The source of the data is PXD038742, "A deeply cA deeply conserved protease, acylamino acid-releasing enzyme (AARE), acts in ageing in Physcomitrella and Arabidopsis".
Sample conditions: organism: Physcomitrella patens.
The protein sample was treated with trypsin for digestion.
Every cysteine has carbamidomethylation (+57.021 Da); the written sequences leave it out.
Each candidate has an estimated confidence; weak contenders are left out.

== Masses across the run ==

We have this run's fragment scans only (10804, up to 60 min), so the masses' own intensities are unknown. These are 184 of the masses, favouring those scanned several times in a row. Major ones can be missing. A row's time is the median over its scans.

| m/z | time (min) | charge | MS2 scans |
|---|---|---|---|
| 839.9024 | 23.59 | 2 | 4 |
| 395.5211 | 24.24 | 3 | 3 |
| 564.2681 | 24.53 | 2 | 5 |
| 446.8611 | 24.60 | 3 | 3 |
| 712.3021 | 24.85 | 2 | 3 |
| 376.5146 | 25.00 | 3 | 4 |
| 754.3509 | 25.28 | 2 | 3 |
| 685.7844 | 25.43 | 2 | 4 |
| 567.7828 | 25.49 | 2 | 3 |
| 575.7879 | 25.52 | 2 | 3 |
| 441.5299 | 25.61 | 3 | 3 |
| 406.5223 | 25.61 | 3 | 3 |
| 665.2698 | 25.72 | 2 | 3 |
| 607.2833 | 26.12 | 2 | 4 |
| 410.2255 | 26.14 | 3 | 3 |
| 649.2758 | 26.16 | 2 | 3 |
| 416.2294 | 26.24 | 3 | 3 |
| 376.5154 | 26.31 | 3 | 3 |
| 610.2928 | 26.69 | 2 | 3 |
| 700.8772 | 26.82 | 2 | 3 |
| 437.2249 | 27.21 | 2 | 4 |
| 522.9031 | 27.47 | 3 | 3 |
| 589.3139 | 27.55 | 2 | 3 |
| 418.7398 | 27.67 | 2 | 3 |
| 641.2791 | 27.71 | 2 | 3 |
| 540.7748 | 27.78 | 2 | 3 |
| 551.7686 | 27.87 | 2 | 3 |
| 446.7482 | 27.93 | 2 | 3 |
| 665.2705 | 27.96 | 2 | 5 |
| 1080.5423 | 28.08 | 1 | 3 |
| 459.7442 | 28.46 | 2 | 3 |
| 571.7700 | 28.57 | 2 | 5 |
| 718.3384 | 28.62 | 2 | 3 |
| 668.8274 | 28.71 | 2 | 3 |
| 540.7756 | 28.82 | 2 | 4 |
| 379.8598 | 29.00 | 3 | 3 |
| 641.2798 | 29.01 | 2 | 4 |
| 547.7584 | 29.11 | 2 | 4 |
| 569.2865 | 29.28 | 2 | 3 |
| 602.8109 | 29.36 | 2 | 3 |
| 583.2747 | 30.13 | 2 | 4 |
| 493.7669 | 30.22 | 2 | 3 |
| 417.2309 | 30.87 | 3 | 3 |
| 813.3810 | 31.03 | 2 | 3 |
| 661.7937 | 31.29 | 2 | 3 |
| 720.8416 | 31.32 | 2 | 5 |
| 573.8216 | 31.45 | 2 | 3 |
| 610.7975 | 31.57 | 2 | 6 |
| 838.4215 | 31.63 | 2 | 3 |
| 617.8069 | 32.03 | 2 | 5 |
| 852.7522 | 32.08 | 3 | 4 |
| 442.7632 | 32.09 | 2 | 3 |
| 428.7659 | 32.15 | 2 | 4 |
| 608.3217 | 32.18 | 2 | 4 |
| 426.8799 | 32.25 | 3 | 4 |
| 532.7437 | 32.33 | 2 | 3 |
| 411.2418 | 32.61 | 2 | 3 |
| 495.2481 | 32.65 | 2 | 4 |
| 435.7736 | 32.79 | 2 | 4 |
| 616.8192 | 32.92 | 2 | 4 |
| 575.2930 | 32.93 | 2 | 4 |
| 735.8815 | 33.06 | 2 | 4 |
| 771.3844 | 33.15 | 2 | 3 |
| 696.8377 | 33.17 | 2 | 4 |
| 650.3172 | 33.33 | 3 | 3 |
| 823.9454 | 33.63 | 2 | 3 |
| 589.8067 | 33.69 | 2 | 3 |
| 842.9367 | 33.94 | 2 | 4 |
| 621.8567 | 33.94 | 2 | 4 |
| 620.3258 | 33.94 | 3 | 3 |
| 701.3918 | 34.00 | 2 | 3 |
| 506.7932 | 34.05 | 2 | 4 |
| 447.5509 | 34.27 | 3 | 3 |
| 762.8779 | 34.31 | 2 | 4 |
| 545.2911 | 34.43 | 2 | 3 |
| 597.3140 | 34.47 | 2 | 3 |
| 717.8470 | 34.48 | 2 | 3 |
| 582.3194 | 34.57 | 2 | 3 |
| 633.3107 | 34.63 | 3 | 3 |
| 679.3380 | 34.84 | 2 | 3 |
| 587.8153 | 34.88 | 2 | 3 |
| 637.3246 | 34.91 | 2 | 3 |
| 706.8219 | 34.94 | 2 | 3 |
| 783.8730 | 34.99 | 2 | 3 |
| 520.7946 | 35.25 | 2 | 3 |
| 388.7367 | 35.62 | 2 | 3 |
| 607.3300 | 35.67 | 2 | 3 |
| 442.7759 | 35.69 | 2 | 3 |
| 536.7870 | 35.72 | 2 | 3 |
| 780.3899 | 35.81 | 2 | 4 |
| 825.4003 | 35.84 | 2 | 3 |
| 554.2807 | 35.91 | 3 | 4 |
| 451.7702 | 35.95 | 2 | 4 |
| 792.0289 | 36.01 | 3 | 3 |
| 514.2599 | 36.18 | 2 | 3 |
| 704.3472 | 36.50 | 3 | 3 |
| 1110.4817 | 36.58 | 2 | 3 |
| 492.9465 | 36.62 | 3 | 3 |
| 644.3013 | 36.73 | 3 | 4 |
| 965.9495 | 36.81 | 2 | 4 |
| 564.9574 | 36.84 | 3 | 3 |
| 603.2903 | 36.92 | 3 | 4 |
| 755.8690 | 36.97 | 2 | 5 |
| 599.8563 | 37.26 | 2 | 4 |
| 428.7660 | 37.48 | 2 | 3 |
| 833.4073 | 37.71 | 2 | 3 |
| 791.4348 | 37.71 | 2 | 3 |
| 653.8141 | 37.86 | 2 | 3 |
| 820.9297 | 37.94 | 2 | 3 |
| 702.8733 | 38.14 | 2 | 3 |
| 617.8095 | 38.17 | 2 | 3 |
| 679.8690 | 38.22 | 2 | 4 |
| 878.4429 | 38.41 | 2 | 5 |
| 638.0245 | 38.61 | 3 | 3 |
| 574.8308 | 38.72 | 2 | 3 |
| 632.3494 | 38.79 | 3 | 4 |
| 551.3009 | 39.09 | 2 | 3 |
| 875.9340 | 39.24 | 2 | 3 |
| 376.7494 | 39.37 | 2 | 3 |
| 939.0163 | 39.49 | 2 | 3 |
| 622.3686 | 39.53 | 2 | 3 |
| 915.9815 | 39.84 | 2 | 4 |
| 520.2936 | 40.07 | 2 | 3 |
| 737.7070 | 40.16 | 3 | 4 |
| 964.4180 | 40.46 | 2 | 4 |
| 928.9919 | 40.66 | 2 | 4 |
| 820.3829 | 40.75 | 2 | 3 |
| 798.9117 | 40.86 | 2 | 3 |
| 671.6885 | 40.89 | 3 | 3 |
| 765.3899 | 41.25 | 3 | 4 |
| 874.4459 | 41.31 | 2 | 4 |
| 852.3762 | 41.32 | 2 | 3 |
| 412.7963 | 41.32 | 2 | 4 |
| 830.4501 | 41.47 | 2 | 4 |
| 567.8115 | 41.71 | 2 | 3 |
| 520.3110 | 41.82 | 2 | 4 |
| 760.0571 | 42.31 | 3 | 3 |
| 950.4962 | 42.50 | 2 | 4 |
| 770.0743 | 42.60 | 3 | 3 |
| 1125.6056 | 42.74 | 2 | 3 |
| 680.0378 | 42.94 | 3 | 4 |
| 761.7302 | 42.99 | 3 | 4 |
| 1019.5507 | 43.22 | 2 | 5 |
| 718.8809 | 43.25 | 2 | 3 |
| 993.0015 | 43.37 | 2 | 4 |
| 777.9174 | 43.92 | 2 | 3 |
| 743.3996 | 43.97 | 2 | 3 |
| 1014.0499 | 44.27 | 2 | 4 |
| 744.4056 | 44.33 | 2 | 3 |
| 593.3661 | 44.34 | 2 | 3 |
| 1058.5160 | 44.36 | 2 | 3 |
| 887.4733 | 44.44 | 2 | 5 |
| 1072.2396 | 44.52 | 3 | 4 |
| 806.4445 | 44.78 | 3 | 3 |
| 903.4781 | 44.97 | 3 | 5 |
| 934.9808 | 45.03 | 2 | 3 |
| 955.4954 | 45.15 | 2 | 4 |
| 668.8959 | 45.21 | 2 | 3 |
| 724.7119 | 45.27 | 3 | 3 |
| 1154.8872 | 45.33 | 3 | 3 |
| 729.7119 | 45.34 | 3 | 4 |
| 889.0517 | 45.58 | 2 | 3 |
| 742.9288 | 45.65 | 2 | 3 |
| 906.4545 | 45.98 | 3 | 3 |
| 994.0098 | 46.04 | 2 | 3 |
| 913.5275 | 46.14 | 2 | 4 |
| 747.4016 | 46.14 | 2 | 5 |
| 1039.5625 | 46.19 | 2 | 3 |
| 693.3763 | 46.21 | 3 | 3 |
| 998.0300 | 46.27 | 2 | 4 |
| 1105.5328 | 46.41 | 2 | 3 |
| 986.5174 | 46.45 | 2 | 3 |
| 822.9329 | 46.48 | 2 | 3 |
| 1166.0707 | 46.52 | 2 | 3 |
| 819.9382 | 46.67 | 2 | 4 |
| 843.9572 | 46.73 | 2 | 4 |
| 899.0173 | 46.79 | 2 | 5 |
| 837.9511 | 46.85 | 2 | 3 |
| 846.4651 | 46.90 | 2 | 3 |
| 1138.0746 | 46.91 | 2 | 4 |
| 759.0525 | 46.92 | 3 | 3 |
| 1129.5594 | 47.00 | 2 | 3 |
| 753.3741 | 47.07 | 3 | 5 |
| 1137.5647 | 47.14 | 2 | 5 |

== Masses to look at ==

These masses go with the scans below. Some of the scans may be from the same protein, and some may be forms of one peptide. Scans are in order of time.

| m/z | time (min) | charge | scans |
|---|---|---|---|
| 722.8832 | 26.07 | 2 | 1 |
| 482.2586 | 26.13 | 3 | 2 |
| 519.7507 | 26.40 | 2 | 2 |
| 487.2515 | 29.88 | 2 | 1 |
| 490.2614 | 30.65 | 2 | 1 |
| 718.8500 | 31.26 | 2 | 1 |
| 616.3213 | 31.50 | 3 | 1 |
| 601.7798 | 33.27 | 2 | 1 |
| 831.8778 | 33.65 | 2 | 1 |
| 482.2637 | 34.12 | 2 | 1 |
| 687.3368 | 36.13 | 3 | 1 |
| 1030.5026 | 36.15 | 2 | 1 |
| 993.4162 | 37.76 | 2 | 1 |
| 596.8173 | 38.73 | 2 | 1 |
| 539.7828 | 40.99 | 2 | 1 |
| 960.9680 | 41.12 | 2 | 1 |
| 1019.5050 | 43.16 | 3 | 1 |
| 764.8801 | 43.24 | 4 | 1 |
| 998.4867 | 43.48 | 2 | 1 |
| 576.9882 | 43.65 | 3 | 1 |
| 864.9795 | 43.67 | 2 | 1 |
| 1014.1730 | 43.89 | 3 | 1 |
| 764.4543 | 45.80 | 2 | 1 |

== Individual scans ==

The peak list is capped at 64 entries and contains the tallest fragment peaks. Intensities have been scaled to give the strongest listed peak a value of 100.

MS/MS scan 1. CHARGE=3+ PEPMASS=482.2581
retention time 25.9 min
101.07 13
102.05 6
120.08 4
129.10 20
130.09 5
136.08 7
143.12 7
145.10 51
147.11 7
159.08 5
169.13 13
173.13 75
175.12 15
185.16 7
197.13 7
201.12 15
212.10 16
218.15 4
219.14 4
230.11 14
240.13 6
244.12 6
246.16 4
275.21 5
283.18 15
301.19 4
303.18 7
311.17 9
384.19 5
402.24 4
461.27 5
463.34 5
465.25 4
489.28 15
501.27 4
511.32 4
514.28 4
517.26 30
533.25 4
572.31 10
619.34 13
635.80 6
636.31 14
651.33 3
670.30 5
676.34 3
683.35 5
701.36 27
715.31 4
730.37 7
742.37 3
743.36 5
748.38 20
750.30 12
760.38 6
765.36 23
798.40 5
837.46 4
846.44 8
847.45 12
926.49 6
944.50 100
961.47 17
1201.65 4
Match: TAAGTVPVEGTGEKK - 99%
Peaks accounted for: 102.05 -> imm(E) | 129.10 -> y1-H2O | 130.09 -> y1-NH3 | 145.10 -> a2 | 147.11 -> y1 | 212.10 -> int AGT-H2O | 230.11 -> int AGT | 275.21 -> y2 | 384.19 -> b5-H2O | 461.27 -> y4 | 501.27 -> b6 | 619.34 -> y6 | 730.37 -> y7-H2O | 748.38 -> y7 | 847.45 -> y8 | 926.49 -> y9-H2O | 944.50 -> y9 | 1201.65 -> y12

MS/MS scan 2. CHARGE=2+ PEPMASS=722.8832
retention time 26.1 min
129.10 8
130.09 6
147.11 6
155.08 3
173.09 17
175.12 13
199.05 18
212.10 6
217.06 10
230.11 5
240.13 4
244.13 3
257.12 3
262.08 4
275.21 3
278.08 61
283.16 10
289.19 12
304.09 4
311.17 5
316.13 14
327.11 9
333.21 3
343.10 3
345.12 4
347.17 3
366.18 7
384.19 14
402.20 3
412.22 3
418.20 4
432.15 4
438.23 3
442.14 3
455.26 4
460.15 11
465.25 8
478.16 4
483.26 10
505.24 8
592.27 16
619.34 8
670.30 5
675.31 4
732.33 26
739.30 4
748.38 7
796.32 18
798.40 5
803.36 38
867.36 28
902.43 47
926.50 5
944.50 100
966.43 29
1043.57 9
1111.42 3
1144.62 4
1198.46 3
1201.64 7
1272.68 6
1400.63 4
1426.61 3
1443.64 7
The same neutral mass as scan 1, at another charge and at about the same time. Recurring here: scan 1's y1, y2, y6, y7, y9 and y12.
Match: TAAGTVPVEGTGEKK - 99%
Peaks accounted for: 129.10 -> y1-H2O | 130.09 -> y1-NH3 | 147.11 -> y1 | 155.08 -> b2-H2O | 173.09 -> b2 | 212.10 -> int AGT-H2O | 230.11 -> int AGT | 244.13 -> b3 | 275.21 -> y2 | 384.19 -> b5-H2O | 402.20 -> b5 | 483.26 -> b6-H2O | 619.34 -> y6 | 748.38 -> y7 | 926.50 -> y9-H2O | 944.50 -> y9 | 1043.57 -> y10 | 1144.62 -> y11 | 1201.64 -> y12 | 1272.68 -> y13

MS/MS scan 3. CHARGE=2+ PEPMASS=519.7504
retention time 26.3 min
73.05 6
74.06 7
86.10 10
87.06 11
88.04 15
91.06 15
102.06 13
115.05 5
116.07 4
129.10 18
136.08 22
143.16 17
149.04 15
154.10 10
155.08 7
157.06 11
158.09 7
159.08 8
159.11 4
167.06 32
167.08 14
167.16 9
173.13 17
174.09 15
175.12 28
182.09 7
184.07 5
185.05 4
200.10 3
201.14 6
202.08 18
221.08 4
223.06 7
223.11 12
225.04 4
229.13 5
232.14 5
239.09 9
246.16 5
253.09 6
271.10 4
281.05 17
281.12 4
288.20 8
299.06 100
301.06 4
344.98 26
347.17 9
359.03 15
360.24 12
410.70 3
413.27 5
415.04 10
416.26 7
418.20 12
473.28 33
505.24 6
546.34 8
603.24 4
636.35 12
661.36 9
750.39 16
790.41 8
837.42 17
Match: NSSNYGGIAR - 99%
Peaks accounted for: 86.10 -> imm(L/I) | 87.06 -> a1 | 136.08 -> imm(Y) | 158.09 -> y1-NH3 | 174.09 -> a2 | 175.12 -> y1 | 184.07 -> b2-H2O | 185.05 -> b2-NH3 | 202.08 -> b2 | 229.13 -> y2-NH3 | 246.16 -> y2 | 271.10 -> b3-H2O | 416.26 -> y4 | 473.28 -> y5 | 636.35 -> y6 | 750.39 -> y7 | 837.42 -> y8

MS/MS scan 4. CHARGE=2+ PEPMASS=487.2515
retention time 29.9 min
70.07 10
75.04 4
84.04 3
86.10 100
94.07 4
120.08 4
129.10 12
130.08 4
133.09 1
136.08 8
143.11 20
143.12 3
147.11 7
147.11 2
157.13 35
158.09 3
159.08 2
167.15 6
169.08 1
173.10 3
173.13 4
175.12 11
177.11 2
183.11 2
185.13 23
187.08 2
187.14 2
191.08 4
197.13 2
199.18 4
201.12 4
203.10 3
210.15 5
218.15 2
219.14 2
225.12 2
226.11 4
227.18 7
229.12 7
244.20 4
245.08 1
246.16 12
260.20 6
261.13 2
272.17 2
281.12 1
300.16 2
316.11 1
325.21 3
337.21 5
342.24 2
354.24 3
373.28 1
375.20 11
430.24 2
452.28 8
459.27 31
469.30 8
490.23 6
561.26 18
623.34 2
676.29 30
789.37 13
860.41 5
Match: LAIDADEAR - 99%
Peaks accounted for: 84.04 -> imm(E-H2O) | 86.10 -> imm(L/I) | 157.13 -> a2 | 158.09 -> y1-NH3 | 175.12 -> y1 | 185.13 -> b2 | 201.12 -> int ID-CO | 229.12 -> int ID | 245.08 -> int DE | 246.16 -> y2 | 300.16 -> int AID | 316.11 -> int ADE | 375.20 -> y3 | 490.23 -> y4 | 561.26 -> y5 | 676.29 -> y6 | 789.37 -> y7 | 860.41 -> y8

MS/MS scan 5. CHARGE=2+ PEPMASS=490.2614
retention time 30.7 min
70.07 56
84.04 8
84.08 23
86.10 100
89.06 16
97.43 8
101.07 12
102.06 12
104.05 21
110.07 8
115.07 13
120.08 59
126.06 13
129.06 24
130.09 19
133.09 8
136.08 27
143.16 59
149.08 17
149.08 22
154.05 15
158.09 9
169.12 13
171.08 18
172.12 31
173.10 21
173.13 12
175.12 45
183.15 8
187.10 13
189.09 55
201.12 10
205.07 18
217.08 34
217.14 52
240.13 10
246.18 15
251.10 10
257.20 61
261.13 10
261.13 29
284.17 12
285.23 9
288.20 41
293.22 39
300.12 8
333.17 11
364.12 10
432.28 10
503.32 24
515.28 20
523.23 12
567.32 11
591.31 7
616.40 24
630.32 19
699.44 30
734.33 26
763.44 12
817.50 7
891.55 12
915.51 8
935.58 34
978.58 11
Match: SEM(ox)LASVVK - 99%
Peaks accounted for: 84.04 -> imm(E-H2O) | 84.08 -> imm(K-NH3) | 86.10 -> imm(L/I) | 102.06 -> imm(E) | 104.05 -> imm(M) | 130.09 -> y1-NH3 | 189.09 -> a2 | 217.08 -> b2 | 246.18 -> y2 | 300.12 -> b3-CH4SO | 364.12 -> b3 | 432.28 -> y4 | 503.32 -> y5 | 616.40 -> y6 | 699.44 -> y7-CH4SO | 734.33 -> b7 | 763.44 -> y7

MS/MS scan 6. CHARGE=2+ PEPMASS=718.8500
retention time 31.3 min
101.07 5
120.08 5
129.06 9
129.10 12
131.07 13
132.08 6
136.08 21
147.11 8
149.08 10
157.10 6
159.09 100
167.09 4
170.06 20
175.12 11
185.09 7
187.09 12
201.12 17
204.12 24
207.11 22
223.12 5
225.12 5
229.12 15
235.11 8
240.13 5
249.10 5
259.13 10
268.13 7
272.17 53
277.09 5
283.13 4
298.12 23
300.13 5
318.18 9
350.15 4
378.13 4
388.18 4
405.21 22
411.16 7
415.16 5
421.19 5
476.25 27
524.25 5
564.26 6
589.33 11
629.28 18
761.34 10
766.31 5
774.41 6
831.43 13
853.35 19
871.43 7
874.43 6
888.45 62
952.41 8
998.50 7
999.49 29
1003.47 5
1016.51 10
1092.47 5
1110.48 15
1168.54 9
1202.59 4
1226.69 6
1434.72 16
Match: AYWQGGGQIASNGK - 99%
Peaks accounted for: 129.10 -> y1-H2O | 136.08 -> imm(Y) | 147.11 -> y1 | 159.09 -> imm(W) | 207.11 -> a2 | 235.11 -> b2 | 300.13 -> int QGGG | 318.18 -> y3 | 350.15 -> int YW | 388.18 -> y4-NH3 | 405.21 -> y4 | 421.19 -> b3 | 476.25 -> y5 | 589.33 -> y6 | 774.41 -> y8 | 831.43 -> y9 | 871.43 -> y10-NH3 | 888.45 -> y10 | 998.50 -> y11-H2O | 999.49 -> y11-NH3 | 1016.51 -> y11 | 1202.59 -> y12

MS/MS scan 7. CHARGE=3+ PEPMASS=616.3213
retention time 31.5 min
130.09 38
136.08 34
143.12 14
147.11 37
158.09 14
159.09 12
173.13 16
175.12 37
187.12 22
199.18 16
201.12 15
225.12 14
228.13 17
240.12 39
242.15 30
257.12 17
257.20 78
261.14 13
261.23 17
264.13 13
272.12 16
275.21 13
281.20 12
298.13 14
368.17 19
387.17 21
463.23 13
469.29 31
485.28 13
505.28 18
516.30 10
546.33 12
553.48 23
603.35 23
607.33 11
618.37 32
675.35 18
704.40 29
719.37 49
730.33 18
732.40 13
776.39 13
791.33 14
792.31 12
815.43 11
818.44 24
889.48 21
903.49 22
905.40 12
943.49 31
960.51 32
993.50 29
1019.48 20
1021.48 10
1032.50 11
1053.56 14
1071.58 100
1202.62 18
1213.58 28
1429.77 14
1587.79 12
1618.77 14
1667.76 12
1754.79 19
Match: LQQQFMPAAQTGAAEKK - 99%
Peaks accounted for: 130.09 -> y1-NH3 | 147.11 -> y1 | 225.12 -> b2-NH3 | 242.15 -> b2 | 257.20 -> y2-H2O | 272.12 -> int AAE | 275.21 -> y2 | 546.33 -> y5 | 603.35 -> y6 | 675.35 -> y13 2+ | 704.40 -> y7 | 815.43 -> y8-NH3 | 903.49 -> y9 | 1053.56 -> y11-H2O | 1071.58 -> y11 | 1202.62 -> y12 | 1587.79 -> y15-H2O

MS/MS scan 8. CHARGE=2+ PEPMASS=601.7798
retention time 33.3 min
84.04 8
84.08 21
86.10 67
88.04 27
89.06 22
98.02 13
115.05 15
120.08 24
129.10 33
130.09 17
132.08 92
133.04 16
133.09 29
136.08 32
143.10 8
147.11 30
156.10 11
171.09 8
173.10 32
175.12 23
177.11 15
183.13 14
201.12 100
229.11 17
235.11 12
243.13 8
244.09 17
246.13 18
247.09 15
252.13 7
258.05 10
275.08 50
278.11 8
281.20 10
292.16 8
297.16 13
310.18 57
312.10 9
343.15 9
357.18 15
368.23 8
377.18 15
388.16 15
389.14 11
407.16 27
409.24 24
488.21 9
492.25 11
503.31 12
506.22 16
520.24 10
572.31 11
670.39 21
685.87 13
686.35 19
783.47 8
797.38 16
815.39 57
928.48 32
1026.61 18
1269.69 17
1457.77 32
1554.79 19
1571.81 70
Match: NCIENYVYK - 99%
Peaks accounted for: 84.04 -> imm(E-H2O) | 84.08 -> imm(K-NH3) | 86.10 -> imm(L/I) | 129.10 -> y1-H2O | 130.09 -> y1-NH3 | 133.04 -> imm(C(cam)) | 136.08 -> imm(Y) | 147.11 -> y1 | 247.09 -> a2 | 258.05 -> b2-NH3 | 275.08 -> b2 | 292.16 -> y2-H2O | 310.18 -> y2 | 357.18 -> int IEN | 377.18 -> int NYV | 388.16 -> b3 | 389.14 -> int ENY-H2O | 407.16 -> int ENY | 409.24 -> y3 | 506.22 -> int ENYV | 520.24 -> int IENY | 572.31 -> y4 | 686.35 -> y5 | 797.38 -> y6-H2O | 815.39 -> y6 | 928.48 -> y7
Apparently also in the isolation window: DINSTNESRLPSTPIR, 3+, precursor 600.65. Ions: 175.12 -> y1 | 670.39 -> y6 | 783.47 -> y7 | 1026.61 -> y9 | 1269.69 -> y11 | 1457.77 -> y13 | 1571.81 -> y14

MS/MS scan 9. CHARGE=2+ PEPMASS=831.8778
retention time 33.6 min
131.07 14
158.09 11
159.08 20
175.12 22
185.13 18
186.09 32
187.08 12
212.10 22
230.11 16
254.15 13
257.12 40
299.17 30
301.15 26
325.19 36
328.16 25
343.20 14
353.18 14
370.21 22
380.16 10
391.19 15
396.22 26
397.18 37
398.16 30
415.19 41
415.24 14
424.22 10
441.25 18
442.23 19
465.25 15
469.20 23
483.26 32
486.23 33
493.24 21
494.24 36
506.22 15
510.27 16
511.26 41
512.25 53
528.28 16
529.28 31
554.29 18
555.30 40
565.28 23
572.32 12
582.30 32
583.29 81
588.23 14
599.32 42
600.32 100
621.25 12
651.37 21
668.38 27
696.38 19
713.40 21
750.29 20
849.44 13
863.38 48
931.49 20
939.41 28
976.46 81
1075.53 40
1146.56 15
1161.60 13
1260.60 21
Match: DASENAVILEDDTDR - 99%
Peaks accounted for: 158.09 -> y1-NH3 | 159.08 -> a2 | 175.12 -> y1 | 391.19 -> y3 | 506.22 -> y4 | 588.23 -> b6 | 621.25 -> y5 | 750.29 -> y6 | 863.38 -> y7 | 976.46 -> y8 | 1075.53 -> y9 | 1146.56 -> y10 | 1260.60 -> y11

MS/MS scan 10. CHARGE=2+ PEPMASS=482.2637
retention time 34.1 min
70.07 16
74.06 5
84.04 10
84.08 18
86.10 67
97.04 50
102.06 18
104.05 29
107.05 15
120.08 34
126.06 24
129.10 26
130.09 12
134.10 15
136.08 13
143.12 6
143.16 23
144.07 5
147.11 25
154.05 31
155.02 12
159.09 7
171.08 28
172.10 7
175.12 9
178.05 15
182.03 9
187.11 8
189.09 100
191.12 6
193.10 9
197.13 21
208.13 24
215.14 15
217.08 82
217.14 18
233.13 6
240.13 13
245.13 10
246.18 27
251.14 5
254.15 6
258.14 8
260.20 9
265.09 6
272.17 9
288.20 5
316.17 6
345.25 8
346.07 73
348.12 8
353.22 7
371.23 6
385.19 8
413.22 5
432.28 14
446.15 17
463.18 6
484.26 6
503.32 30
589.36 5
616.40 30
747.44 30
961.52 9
Relative to scan 5, the neutral mass is about 16.00 Da lighter. Recurring here: that scan's b2, y2, y4, y5 and y6. Shifted by that mass: that scan's b3 to 348.12, y7 to 747.44.
Match: SEMLASVVK - 99%
Peaks accounted for: 84.04 -> imm(E-H2O) | 84.08 -> imm(K-NH3) | 86.10 -> imm(L/I) | 102.06 -> imm(E) | 104.05 -> imm(M) | 129.10 -> y1-H2O | 130.09 -> y1-NH3 | 147.11 -> y1 | 187.11 -> int SV | 189.09 -> a2 | 208.13 -> y4-NH3 2+ | 217.08 -> b2 | 217.14 -> int ML-CO | 240.13 -> int ASV-H2O | 245.13 -> int ML | 246.18 -> y2 | 258.14 -> int ASV | 316.17 -> int MLA | 345.25 -> y3 | 348.12 -> b3 | 371.23 -> int LASV | 432.28 -> y4 | 503.32 -> y5 | 616.40 -> y6 | 747.44 -> y7

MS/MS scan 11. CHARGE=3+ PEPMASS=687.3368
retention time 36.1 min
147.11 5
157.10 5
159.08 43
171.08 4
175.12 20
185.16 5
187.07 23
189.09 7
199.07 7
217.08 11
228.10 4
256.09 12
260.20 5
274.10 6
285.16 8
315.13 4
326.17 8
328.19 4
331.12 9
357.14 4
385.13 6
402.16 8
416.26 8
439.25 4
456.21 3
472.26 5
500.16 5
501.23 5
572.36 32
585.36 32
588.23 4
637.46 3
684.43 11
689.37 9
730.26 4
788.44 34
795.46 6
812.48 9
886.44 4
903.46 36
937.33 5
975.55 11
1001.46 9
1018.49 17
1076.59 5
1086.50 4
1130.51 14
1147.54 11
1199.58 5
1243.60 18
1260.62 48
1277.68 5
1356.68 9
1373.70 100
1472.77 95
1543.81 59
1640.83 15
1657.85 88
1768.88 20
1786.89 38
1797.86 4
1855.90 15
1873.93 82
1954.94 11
Against scan 9, the neutral mass is about 397.25 Da heavier. The peaks in common include scan 9's b6 and y1. Shifted by that mass: that scan's y3 to 788.44 (y6 here), y4 to 903.46 (y7 here), y5 to 1018.49 (y8 here), y6 to 1147.54 (y9 here), y7 to 1260.62 (y10 here).
Match: DASENAVILEDDTDRQLR - 99%
Peaks accounted for: 159.08 -> a2 | 175.12 -> y1 | 187.07 -> b2 | 189.09 -> int SE-CO | 199.07 -> int SE-H2O | 217.08 -> int SE | 256.09 -> b3-H2O | 274.10 -> b3 | 285.16 -> int NAV | 315.13 -> int ENA | 331.12 -> int SEN | 385.13 -> b4-H2O | 402.16 -> int ASEN | 416.26 -> y3 | 500.16 -> b5-NH3 | 501.23 -> y8-NH3 2+ | 572.36 -> y4 | 588.23 -> b6 | 788.44 -> y6 | 886.44 -> y7-NH3 | 903.46 -> y7 | 1001.46 -> y8-NH3 | 1018.49 -> y8 | 1130.51 -> y9-NH3 | 1147.54 -> y9 | 1243.60 -> y10-NH3 | 1260.62 -> y10 | 1356.68 -> y11-NH3 | 1373.70 -> y11 | 1472.77 -> y12 | 1543.81 -> y13 | 1640.83 -> y14-NH3 | 1657.85 -> y14 | 1768.88 -> y15-H2O | 1786.89 -> y15 | 1855.90 -> y16-H2O | 1873.93 -> y16

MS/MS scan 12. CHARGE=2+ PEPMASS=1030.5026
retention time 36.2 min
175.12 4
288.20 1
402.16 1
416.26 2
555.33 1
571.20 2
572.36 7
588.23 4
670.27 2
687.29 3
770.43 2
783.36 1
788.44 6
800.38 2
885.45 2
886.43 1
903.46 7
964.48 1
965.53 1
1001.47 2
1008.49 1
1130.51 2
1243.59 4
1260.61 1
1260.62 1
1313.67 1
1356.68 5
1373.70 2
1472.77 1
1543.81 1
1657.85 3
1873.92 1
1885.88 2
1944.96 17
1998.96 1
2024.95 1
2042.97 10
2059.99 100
Same neutral mass as scan 11, at another charge and at about the same time. Recurring here: that scan's y6, y7, y10, y11, y12, y13, y14 and y16.
Match: DASENAVILEDDTDRQLR - 99%
Peaks accounted for: 175.12 -> y1 | 288.20 -> y2 | 402.16 -> int ASEN | 416.26 -> y3 | 555.33 -> y4-NH3 | 571.20 -> b6-NH3 | 572.36 -> y4 | 588.23 -> b6 | 670.27 -> b7-NH3 | 687.29 -> b7 | 770.43 -> y6-H2O | 783.36 -> b8-NH3 | 788.44 -> y6 | 800.38 -> b8 | 885.45 -> y7-H2O | 886.43 -> y7-NH3 | 903.46 -> y7 | 964.48 -> y17-NH3 2+ | 1001.47 -> y8-NH3 | 1130.51 -> y9-NH3 | 1243.59 -> y10-NH3 | 1260.62 -> y10 | 1356.68 -> y11-NH3 | 1373.70 -> y11 | 1472.77 -> y12 | 1543.81 -> y13 | 1657.85 -> y14 | 1873.92 -> y16 | 1885.88 -> b17 | 1944.96 -> y17 | 2059.99 -> prec

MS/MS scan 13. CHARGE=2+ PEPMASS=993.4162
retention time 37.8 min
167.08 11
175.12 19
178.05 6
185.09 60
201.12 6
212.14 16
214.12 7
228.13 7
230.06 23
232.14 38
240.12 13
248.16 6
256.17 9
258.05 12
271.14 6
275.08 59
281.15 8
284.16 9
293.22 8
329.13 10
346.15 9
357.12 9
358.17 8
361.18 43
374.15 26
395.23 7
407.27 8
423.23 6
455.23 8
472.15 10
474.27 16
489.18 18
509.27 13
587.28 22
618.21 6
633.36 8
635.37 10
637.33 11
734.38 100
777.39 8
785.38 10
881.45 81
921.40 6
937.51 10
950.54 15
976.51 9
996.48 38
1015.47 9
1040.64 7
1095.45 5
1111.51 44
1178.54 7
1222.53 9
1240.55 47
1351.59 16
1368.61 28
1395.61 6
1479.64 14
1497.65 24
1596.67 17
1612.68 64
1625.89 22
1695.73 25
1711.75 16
Match: CNVDEQEDDFPYIEGR - 99%
Peaks accounted for: 175.12 -> y1 | 214.12 -> int NV | 232.14 -> y2 | 258.05 -> b2-NH3 | 275.08 -> b2 | 346.15 -> a3 | 357.12 -> b3-NH3 | 361.18 -> y3 | 374.15 -> b3 | 472.15 -> b4-NH3 | 474.27 -> y4 | 489.18 -> b4 | 618.21 -> b5 | 637.33 -> y5 | 734.38 -> y6 | 881.45 -> y7 | 996.48 -> y8 | 1111.51 -> y9 | 1222.53 -> y10-H2O | 1240.55 -> y10 | 1351.59 -> y11-NH3 | 1368.61 -> y11 | 1479.64 -> y12-H2O | 1497.65 -> y12 | 1612.68 -> y13 | 1711.75 -> y14

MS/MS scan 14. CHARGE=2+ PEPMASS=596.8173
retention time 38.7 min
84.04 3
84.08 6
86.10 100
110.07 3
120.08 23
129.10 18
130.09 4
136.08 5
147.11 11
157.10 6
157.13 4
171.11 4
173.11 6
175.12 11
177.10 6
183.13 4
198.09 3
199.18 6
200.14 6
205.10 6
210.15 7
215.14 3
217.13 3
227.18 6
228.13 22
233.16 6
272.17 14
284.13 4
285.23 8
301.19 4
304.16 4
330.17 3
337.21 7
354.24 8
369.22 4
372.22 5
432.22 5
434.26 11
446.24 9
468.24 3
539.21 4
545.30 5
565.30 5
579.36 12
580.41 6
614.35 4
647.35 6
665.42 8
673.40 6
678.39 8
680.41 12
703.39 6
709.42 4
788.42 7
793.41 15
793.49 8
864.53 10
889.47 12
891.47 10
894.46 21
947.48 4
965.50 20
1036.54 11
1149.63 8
Match: GGIATDLMTSVK - 99%
Peaks accounted for: 84.08 -> imm(K-NH3) | 86.10 -> imm(L/I) | 129.10 -> y1-H2O | 130.09 -> y1-NH3 | 147.11 -> y1 | 200.14 -> a3 | 228.13 -> b3 | 330.17 -> int TDL | 434.26 -> y4 | 565.30 -> y5 | 678.39 -> y6 | 793.41 -> y7 | 894.46 -> y8 | 947.48 -> y9-H2O | 965.50 -> y9

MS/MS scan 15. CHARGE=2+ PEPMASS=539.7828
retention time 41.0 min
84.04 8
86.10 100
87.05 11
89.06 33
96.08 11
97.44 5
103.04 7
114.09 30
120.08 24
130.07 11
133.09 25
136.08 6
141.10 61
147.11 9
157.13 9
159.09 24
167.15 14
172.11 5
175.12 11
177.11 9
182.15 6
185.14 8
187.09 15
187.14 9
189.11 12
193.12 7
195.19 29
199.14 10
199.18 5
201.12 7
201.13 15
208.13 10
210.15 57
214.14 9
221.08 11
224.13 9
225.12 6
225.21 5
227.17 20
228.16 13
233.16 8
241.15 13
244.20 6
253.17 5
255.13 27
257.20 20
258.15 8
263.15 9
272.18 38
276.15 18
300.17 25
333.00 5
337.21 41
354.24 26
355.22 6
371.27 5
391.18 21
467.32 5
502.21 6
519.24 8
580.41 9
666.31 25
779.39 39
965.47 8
Match: IWIFQDEK - 99%
Peaks accounted for: 84.04 -> imm(E-H2O) | 86.10 -> imm(L/I) | 120.08 -> imm(F) | 147.11 -> y1 | 159.09 -> imm(W) | 258.15 -> y2-H2O | 272.18 -> a2 | 276.15 -> y2 | 300.17 -> b2 | 391.18 -> y3 | 502.21 -> y4-NH3 | 519.24 -> y4 | 666.31 -> y5 | 779.39 -> y6 | 965.47 -> y7

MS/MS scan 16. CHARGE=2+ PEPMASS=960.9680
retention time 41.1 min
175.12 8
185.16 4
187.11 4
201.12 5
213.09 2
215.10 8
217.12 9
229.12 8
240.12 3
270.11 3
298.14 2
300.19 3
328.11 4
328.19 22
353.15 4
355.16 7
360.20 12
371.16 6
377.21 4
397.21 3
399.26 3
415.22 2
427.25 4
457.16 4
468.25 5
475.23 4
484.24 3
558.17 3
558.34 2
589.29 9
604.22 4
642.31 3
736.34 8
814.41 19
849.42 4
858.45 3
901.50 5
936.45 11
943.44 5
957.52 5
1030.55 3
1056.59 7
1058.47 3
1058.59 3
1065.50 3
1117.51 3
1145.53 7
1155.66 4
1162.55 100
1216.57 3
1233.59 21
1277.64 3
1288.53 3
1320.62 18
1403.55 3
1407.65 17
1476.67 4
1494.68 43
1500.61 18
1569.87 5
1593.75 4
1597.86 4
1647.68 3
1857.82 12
Match: VDLVSSSAPESLFNDANR - 99%
Peaks accounted for: 175.12 -> y1 | 187.11 -> a2 | 201.12 -> int SL | 215.10 -> b2 | 229.12 -> int DL | 298.14 -> int APE | 300.19 -> a3 | 328.19 -> b3 | 360.20 -> y3 | 399.26 -> a4 | 415.22 -> int DLVS | 427.25 -> b4 | 475.23 -> y4 | 736.34 -> y6 | 849.42 -> y7 | 936.45 -> y8 | 1065.50 -> y9 | 1145.53 -> y10-NH3 | 1162.55 -> y10 | 1233.59 -> y11 | 1320.62 -> y12 | 1407.65 -> y13 | 1476.67 -> y14-H2O | 1494.68 -> y14 | 1593.75 -> y15

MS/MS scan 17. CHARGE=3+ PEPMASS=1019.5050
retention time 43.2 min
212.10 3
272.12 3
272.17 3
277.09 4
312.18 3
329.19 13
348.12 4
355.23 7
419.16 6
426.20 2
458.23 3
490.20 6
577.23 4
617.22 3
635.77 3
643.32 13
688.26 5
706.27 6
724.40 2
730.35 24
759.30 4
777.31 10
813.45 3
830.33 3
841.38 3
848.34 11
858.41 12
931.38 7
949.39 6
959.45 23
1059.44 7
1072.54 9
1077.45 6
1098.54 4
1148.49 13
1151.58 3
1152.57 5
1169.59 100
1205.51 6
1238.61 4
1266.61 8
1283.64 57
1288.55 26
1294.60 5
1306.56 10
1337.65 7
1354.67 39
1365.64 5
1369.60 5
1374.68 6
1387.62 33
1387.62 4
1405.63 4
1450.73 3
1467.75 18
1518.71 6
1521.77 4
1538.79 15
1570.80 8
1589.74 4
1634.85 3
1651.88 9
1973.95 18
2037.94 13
Match: AAEM(ox)ASEAATQAGTVLALANPLTQSGGAEGPR - 99%
Peaks accounted for: 212.10 -> int NP | 272.12 -> b3 | 272.17 -> y2 | 277.09 -> int EM(ox) | 329.19 -> y3 | 348.12 -> int AEM(ox) | 419.16 -> b4 | 426.20 -> b5-CH4SO | 458.23 -> y4 | 490.20 -> b5 | 577.23 -> b6 | 643.32 -> y7 | 688.26 -> b7-H2O | 706.27 -> b7 | 730.35 -> y8 | 759.30 -> b8-H2O | 777.31 -> b8 | 830.33 -> b9-H2O | 841.38 -> y9-NH3 | 848.34 -> b9 | 858.41 -> y9 | 931.38 -> b10-H2O | 949.39 -> b10 | 959.45 -> y10 | 1059.44 -> b11-H2O | 1072.54 -> y11 | 1077.45 -> b11 | 1148.49 -> b12 | 1151.58 -> y12-H2O | 1152.57 -> y12-NH3 | 1169.59 -> y12 | 1205.51 -> b13 | 1266.61 -> y13-NH3 | 1283.64 -> y13 | 1288.55 -> b14-H2O | 1306.56 -> b14 | 1337.65 -> y14-NH3 | 1354.67 -> y14 | 1387.62 -> b15-H2O | 1405.63 -> b15 | 1450.73 -> y15-NH3 | 1467.75 -> y15 | 1518.71 -> b16 | 1521.77 -> y16-NH3 | 1538.79 -> y16 | 1589.74 -> b17 | 1634.85 -> y17-NH3 | 1651.88 -> y17

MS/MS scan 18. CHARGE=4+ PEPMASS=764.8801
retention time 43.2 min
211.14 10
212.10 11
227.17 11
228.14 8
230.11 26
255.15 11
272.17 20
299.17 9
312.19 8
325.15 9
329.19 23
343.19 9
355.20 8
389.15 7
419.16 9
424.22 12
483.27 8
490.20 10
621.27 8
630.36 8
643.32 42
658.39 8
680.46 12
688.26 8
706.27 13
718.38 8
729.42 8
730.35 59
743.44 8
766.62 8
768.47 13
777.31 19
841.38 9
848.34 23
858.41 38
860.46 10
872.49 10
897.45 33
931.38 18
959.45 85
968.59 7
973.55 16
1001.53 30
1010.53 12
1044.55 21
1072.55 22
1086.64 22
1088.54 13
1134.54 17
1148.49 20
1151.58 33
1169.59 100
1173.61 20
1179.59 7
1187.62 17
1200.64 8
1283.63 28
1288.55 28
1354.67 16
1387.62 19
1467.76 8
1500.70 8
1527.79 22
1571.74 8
Same neutral mass as scan 17, in a different charge state and at about the same time. Shared peaks include that scan's y7, y8, y9, y10, y12, y13, y14 and y15.
Match: AAEM(ox)ASEAATQAGTVLALANPLTQSGGAEGPR - 99%
Peaks accounted for: 211.14 -> int PL | 212.10 -> int NP | 230.11 -> int TQ | 255.15 -> y2-NH3 | 272.17 -> y2 | 299.17 -> int LAN | 312.19 -> int PLT | 329.19 -> y3 | 419.16 -> b4 | 490.20 -> b5 | 643.32 -> y7 | 688.26 -> b7-H2O | 706.27 -> b7 | 730.35 -> y8 | 777.31 -> b8 | 841.38 -> y9-NH3 | 848.34 -> b9 | 858.41 -> y9 | 931.38 -> b10-H2O | 959.45 -> y10 | 1148.49 -> b12 | 1151.58 -> y12-H2O | 1169.59 -> y12 | 1283.63 -> y13 | 1288.55 -> b14-H2O | 1354.67 -> y14 | 1387.62 -> b15-H2O | 1467.76 -> y15 | 1500.70 -> b16-H2O | 1571.74 -> b17-H2O

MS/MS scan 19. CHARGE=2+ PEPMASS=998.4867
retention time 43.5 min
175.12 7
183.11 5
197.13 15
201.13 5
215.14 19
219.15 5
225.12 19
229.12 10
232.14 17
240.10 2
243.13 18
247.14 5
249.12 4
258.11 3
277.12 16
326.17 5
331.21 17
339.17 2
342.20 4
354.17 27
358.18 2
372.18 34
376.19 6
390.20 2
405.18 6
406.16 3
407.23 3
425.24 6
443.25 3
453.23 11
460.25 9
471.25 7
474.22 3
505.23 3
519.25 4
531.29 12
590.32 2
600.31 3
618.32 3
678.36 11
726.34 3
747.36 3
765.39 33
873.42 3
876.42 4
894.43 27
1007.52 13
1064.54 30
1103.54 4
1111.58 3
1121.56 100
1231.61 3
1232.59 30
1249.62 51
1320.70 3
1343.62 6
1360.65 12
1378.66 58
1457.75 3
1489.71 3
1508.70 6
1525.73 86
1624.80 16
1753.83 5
Match: ELEVFEQGGLESFAEVGR - 99%
Peaks accounted for: 175.12 -> y1 | 201.13 -> int EV-CO | 215.14 -> a2 | 219.15 -> int VF-CO | 225.12 -> b2-H2O | 229.12 -> int EV | 232.14 -> y2 | 240.10 -> int EQ-H2O | 243.13 -> b2 | 247.14 -> int VF | 249.12 -> int FE-CO | 258.11 -> int EQ | 277.12 -> int FE | 331.21 -> y3 | 342.20 -> int LEV | 354.17 -> b3-H2O | 358.18 -> int EVF-H2O | 372.18 -> b3 | 376.19 -> int EVF | 405.18 -> int FEQ | 443.25 -> a4 | 453.23 -> b4-H2O | 460.25 -> y4 | 471.25 -> b4 | 505.23 -> int EVFE | 531.29 -> y5 | 590.32 -> a5 | 600.31 -> b5-H2O | 618.32 -> b5 | 678.36 -> y6 | 765.39 -> y7 | 876.42 -> y8-H2O | 894.43 -> y8 | 1007.52 -> y9 | 1064.54 -> y10 | 1103.54 -> y11-H2O | 1121.56 -> y11 | 1231.61 -> y12-H2O | 1232.59 -> y12-NH3 | 1249.62 -> y12 | 1360.65 -> y13-H2O | 1378.66 -> y13 | 1508.70 -> y14-NH3 | 1525.73 -> y14 | 1624.80 -> y15 | 1753.83 -> y16

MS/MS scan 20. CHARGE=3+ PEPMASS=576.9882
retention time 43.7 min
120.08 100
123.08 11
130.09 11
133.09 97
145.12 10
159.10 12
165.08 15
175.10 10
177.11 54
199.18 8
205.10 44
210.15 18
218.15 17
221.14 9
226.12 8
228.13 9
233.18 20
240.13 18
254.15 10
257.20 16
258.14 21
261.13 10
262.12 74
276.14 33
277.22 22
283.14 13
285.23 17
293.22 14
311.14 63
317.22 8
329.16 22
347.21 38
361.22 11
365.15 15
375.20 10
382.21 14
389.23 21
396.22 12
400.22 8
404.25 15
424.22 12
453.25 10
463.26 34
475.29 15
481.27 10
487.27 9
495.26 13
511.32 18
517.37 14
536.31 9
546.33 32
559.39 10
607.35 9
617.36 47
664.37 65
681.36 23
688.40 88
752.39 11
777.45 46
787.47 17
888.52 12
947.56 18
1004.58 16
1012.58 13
Match: EAQIASVAATVAAAASVAK - 99%
Peaks accounted for: 130.09 -> y1-NH3 | 218.15 -> y2 | 240.13 -> int ASV-H2O | 258.14 -> int ASV | 311.14 -> b3-H2O | 317.22 -> y3 | 400.22 -> int QIAS | 404.25 -> y4 | 424.22 -> b4-H2O | 475.29 -> y5 | 495.26 -> b5-H2O | 546.33 -> y6 | 617.36 -> y7 | 681.36 -> b7-H2O | 688.40 -> y8 | 752.39 -> b8-H2O | 787.47 -> y9 | 888.52 -> y10 | 1012.58 -> y12-H2O

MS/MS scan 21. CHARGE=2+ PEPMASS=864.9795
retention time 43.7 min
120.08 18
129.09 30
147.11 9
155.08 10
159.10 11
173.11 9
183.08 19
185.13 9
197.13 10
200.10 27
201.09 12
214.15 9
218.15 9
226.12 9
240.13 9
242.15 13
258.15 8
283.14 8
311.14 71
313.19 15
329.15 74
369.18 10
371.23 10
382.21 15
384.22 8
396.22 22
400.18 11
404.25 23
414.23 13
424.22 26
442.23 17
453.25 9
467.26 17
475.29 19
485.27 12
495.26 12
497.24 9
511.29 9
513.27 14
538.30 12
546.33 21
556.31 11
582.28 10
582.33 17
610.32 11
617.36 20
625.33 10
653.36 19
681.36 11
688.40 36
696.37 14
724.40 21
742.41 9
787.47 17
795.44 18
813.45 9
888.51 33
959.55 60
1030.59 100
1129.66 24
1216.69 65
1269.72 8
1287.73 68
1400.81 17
Same neutral mass as scan 20, at another charge and at about the same time. The peaks in common include scan 20's y2, y4, y5, y6, y7, y8, y9 and y10.
Match: EAQIASVAATVAAAASVAK - 99%
Peaks accounted for: 147.11 -> y1 | 183.08 -> b2-H2O | 185.13 -> int IA | 200.10 -> int AQ | 201.09 -> b2 | 214.15 -> int QI-CO | 218.15 -> y2 | 240.13 -> int ASV-H2O | 242.15 -> int QI | 258.15 -> int ASV | 311.14 -> b3-H2O | 313.19 -> int AQI | 329.15 -> b3 | 371.23 -> int IASV | 384.22 -> int AQIA | 404.25 -> y4 | 414.23 -> a4 | 424.22 -> b4-H2O | 442.23 -> b4 | 475.29 -> y5 | 485.27 -> a5 | 495.26 -> b5-H2O | 513.27 -> b5 | 546.33 -> y6 | 582.28 -> b6-H2O | 617.36 -> y7 | 681.36 -> b7-H2O | 688.40 -> y8 | 787.47 -> y9 | 888.51 -> y10 | 959.55 -> y11 | 1030.59 -> y12 | 1129.66 -> y13 | 1216.69 -> y14 | 1269.72 -> y15-H2O | 1287.73 -> y15 | 1400.81 -> y16

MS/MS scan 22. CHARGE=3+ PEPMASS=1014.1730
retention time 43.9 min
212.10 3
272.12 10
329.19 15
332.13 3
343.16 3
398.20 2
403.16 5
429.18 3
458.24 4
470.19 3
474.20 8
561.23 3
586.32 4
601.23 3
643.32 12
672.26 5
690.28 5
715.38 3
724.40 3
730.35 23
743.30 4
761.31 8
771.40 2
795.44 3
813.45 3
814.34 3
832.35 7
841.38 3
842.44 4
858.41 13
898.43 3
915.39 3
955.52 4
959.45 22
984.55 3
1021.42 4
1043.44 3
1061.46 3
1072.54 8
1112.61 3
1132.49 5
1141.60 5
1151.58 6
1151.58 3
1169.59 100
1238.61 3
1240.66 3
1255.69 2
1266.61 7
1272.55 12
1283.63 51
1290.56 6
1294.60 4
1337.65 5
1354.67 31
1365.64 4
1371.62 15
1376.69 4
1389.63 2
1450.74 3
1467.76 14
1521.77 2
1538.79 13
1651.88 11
Compared with scan 18, the neutral mass is about 15.99 Da lighter. Shared peaks include scan 18's y7, y8, y9, y10, y12, y13, y14 and y15. Shifted by that mass: scan 18's b4 to 403.16, b5 to 474.20, b7 to 690.28, b8 to 761.31, b9 to 832.35.
Match: AAEMASEAATQAGTVLALANPLTQSGGAEGPR - 99%
Peaks accounted for: 212.10 -> int NP | 272.12 -> b3 | 329.19 -> y3 | 332.13 -> int AEM | 403.16 -> b4 | 458.24 -> y4 | 474.20 -> b5 | 561.23 -> b6 | 643.32 -> y7 | 672.26 -> b7-H2O | 690.28 -> b7 | 730.35 -> y8 | 743.30 -> b8-H2O | 761.31 -> b8 | 814.34 -> b9-H2O | 832.35 -> b9 | 841.38 -> y9-NH3 | 858.41 -> y9 | 915.39 -> b10-H2O | 959.45 -> y10 | 1043.44 -> b11-H2O | 1061.46 -> b11 | 1072.54 -> y11 | 1132.49 -> b12 | 1151.58 -> y12-H2O | 1169.59 -> y12 | 1266.61 -> y13-NH3 | 1272.55 -> b14-H2O | 1283.63 -> y13 | 1290.56 -> b14 | 1337.65 -> y14-NH3 | 1354.67 -> y14 | 1371.62 -> b15-H2O | 1376.69 -> y29-NH3 2+ | 1389.63 -> b15 | 1450.74 -> y15-NH3 | 1467.76 -> y15 | 1521.77 -> y16-NH3 | 1538.79 -> y16 | 1651.88 -> y17

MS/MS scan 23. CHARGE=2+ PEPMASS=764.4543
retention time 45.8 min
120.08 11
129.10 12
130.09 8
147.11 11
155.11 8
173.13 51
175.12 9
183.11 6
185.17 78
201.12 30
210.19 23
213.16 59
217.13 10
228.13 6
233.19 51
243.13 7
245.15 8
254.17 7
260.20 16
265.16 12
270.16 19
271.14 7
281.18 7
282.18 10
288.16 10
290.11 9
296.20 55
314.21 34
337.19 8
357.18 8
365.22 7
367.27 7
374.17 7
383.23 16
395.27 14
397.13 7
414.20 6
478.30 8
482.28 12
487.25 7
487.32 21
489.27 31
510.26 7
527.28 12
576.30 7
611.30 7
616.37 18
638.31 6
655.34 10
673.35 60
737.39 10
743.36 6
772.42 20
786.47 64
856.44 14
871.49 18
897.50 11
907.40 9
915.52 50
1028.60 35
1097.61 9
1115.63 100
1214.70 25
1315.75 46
Match: IVTVSLEGLENILK - 99%
Peaks accounted for: 129.10 -> y1-H2O | 130.09 -> y1-NH3 | 147.11 -> y1 | 173.13 -> int VT-CO | 183.11 -> int VT-H2O | 185.17 -> a2 | 201.12 -> int VT | 213.16 -> b2 | 228.13 -> int NI | 243.13 -> int LE | 260.20 -> y2 | 288.16 -> int TVS | 296.20 -> b3-H2O | 314.21 -> b3 | 357.18 -> int LEN | 395.27 -> b4-H2O | 414.20 -> int GLEN | 487.32 -> y4 | 616.37 -> y5 | 786.47 -> y7 | 897.50 -> y8-H2O | 915.52 -> y8 | 1028.60 -> y9 | 1097.61 -> y10-H2O | 1115.63 -> y10 | 1214.70 -> y11 | 1315.75 -> y12

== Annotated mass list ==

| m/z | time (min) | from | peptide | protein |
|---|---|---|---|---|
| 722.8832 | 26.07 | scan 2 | TAAGTVPVEGTGEKK | Dehydrin (A0A7I4AP25) |
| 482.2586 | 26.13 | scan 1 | TAAGTVPVEGTGEKK | Dehydrin (A0A7I4AP25) |
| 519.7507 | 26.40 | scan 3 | NSSNYGGIAR | rps3 |
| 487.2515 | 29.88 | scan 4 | LAIDADEAR | Importin subunit alpha (A9THB2) |
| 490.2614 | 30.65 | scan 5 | SEM(ox)LASVVK | Agenet domain-containing protein (A0A7I4C1J7) |
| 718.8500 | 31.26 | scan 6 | AYWQGGGQIASNGK | Agenet domain-containing protein (A0A7I4C1J7) |
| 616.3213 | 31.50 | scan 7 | LQQQFMPAAQTGAAEKK | Importin subunit alpha (A9THB2) |
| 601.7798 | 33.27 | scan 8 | NCIENYVYK | rps3 |
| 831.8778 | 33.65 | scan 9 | DASENAVILEDDTDR | Agenet domain-containing protein (A0A7I4C1J7) |
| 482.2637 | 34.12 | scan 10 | SEMLASVVK | Agenet domain-containing protein (A0A7I4C1J7) |
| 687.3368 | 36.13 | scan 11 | DASENAVILEDDTDRQLR | Agenet domain-containing protein (A0A7I4C1J7) |
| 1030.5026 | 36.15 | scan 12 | DASENAVILEDDTDRQLR | Agenet domain-containing protein (A0A7I4C1J7) |
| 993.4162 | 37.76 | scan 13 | CNVDEQEDDFPYIEGR | Agenet domain-containing protein (A0A7I4C1J7) |
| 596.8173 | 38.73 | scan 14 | GGIATDLMTSVK | Agenet domain-containing protein (A0A7I4C1J7) |
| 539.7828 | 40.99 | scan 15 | IWIFQDEK | rps3 |
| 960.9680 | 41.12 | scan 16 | VDLVSSSAPESLFNDANR | Agenet domain-containing protein (A0A7I4C1J7) |
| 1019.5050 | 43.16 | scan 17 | AAEM(ox)ASEAATQAGTVLALANPLTQSGGAEGPR | Agenet domain-containing protein (A0A7I4C1J7) |
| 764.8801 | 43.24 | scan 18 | AAEM(ox)ASEAATQAGTVLALANPLTQSGGAEGPR | Agenet domain-containing protein (A0A7I4C1J7) |
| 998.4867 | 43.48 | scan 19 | ELEVFEQGGLESFAEVGR | Agenet domain-containing protein (A0A7I4C1J7) |
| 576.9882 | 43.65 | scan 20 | EAQIASVAATVAAAASVAK | Agenet domain-containing protein (A0A7I4C1J7) |
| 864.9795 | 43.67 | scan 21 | EAQIASVAATVAAAASVAK | Agenet domain-containing protein (A0A7I4C1J7) |
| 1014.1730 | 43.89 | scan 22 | AAEMASEAATQAGTVLALANPLTQSGGAEGPR | Agenet domain-containing protein (A0A7I4C1J7) |
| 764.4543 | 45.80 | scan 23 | IVTVSLEGLENILK | Importin subunit alpha (A9THB2) |

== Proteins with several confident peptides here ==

- Scans 3, 8 and 15: 3 peptides of Small ribosomal subunit protein uS3c (rps3, Q6YXK8, Physcomitrium patens). These scans cover residues 41-49, 53-62 and 211-218 of its 218 residues.
- Scans 4, 7 and 23: 3 peptides of Importin subunit alpha (LOC112283446, A9THB2, Physcomitrium patens). These scans cover residues 18-26, 56-72 and 432-445 of its 534 residues.
- Scans 5, 6, 9, 10, 11, 12, 13, 14, 16, 17, 18, 19, 20, 21 and 22: 10 peptides of Agenet domain-containing protein (LOC112273075, A0A7I4C1J7, Physcomitrium patens). These scans cover residues 51-66, 73-90, 301-318, 385-396, 404-421, 461-479, 495-508 and 528-568 of its 1054 residues.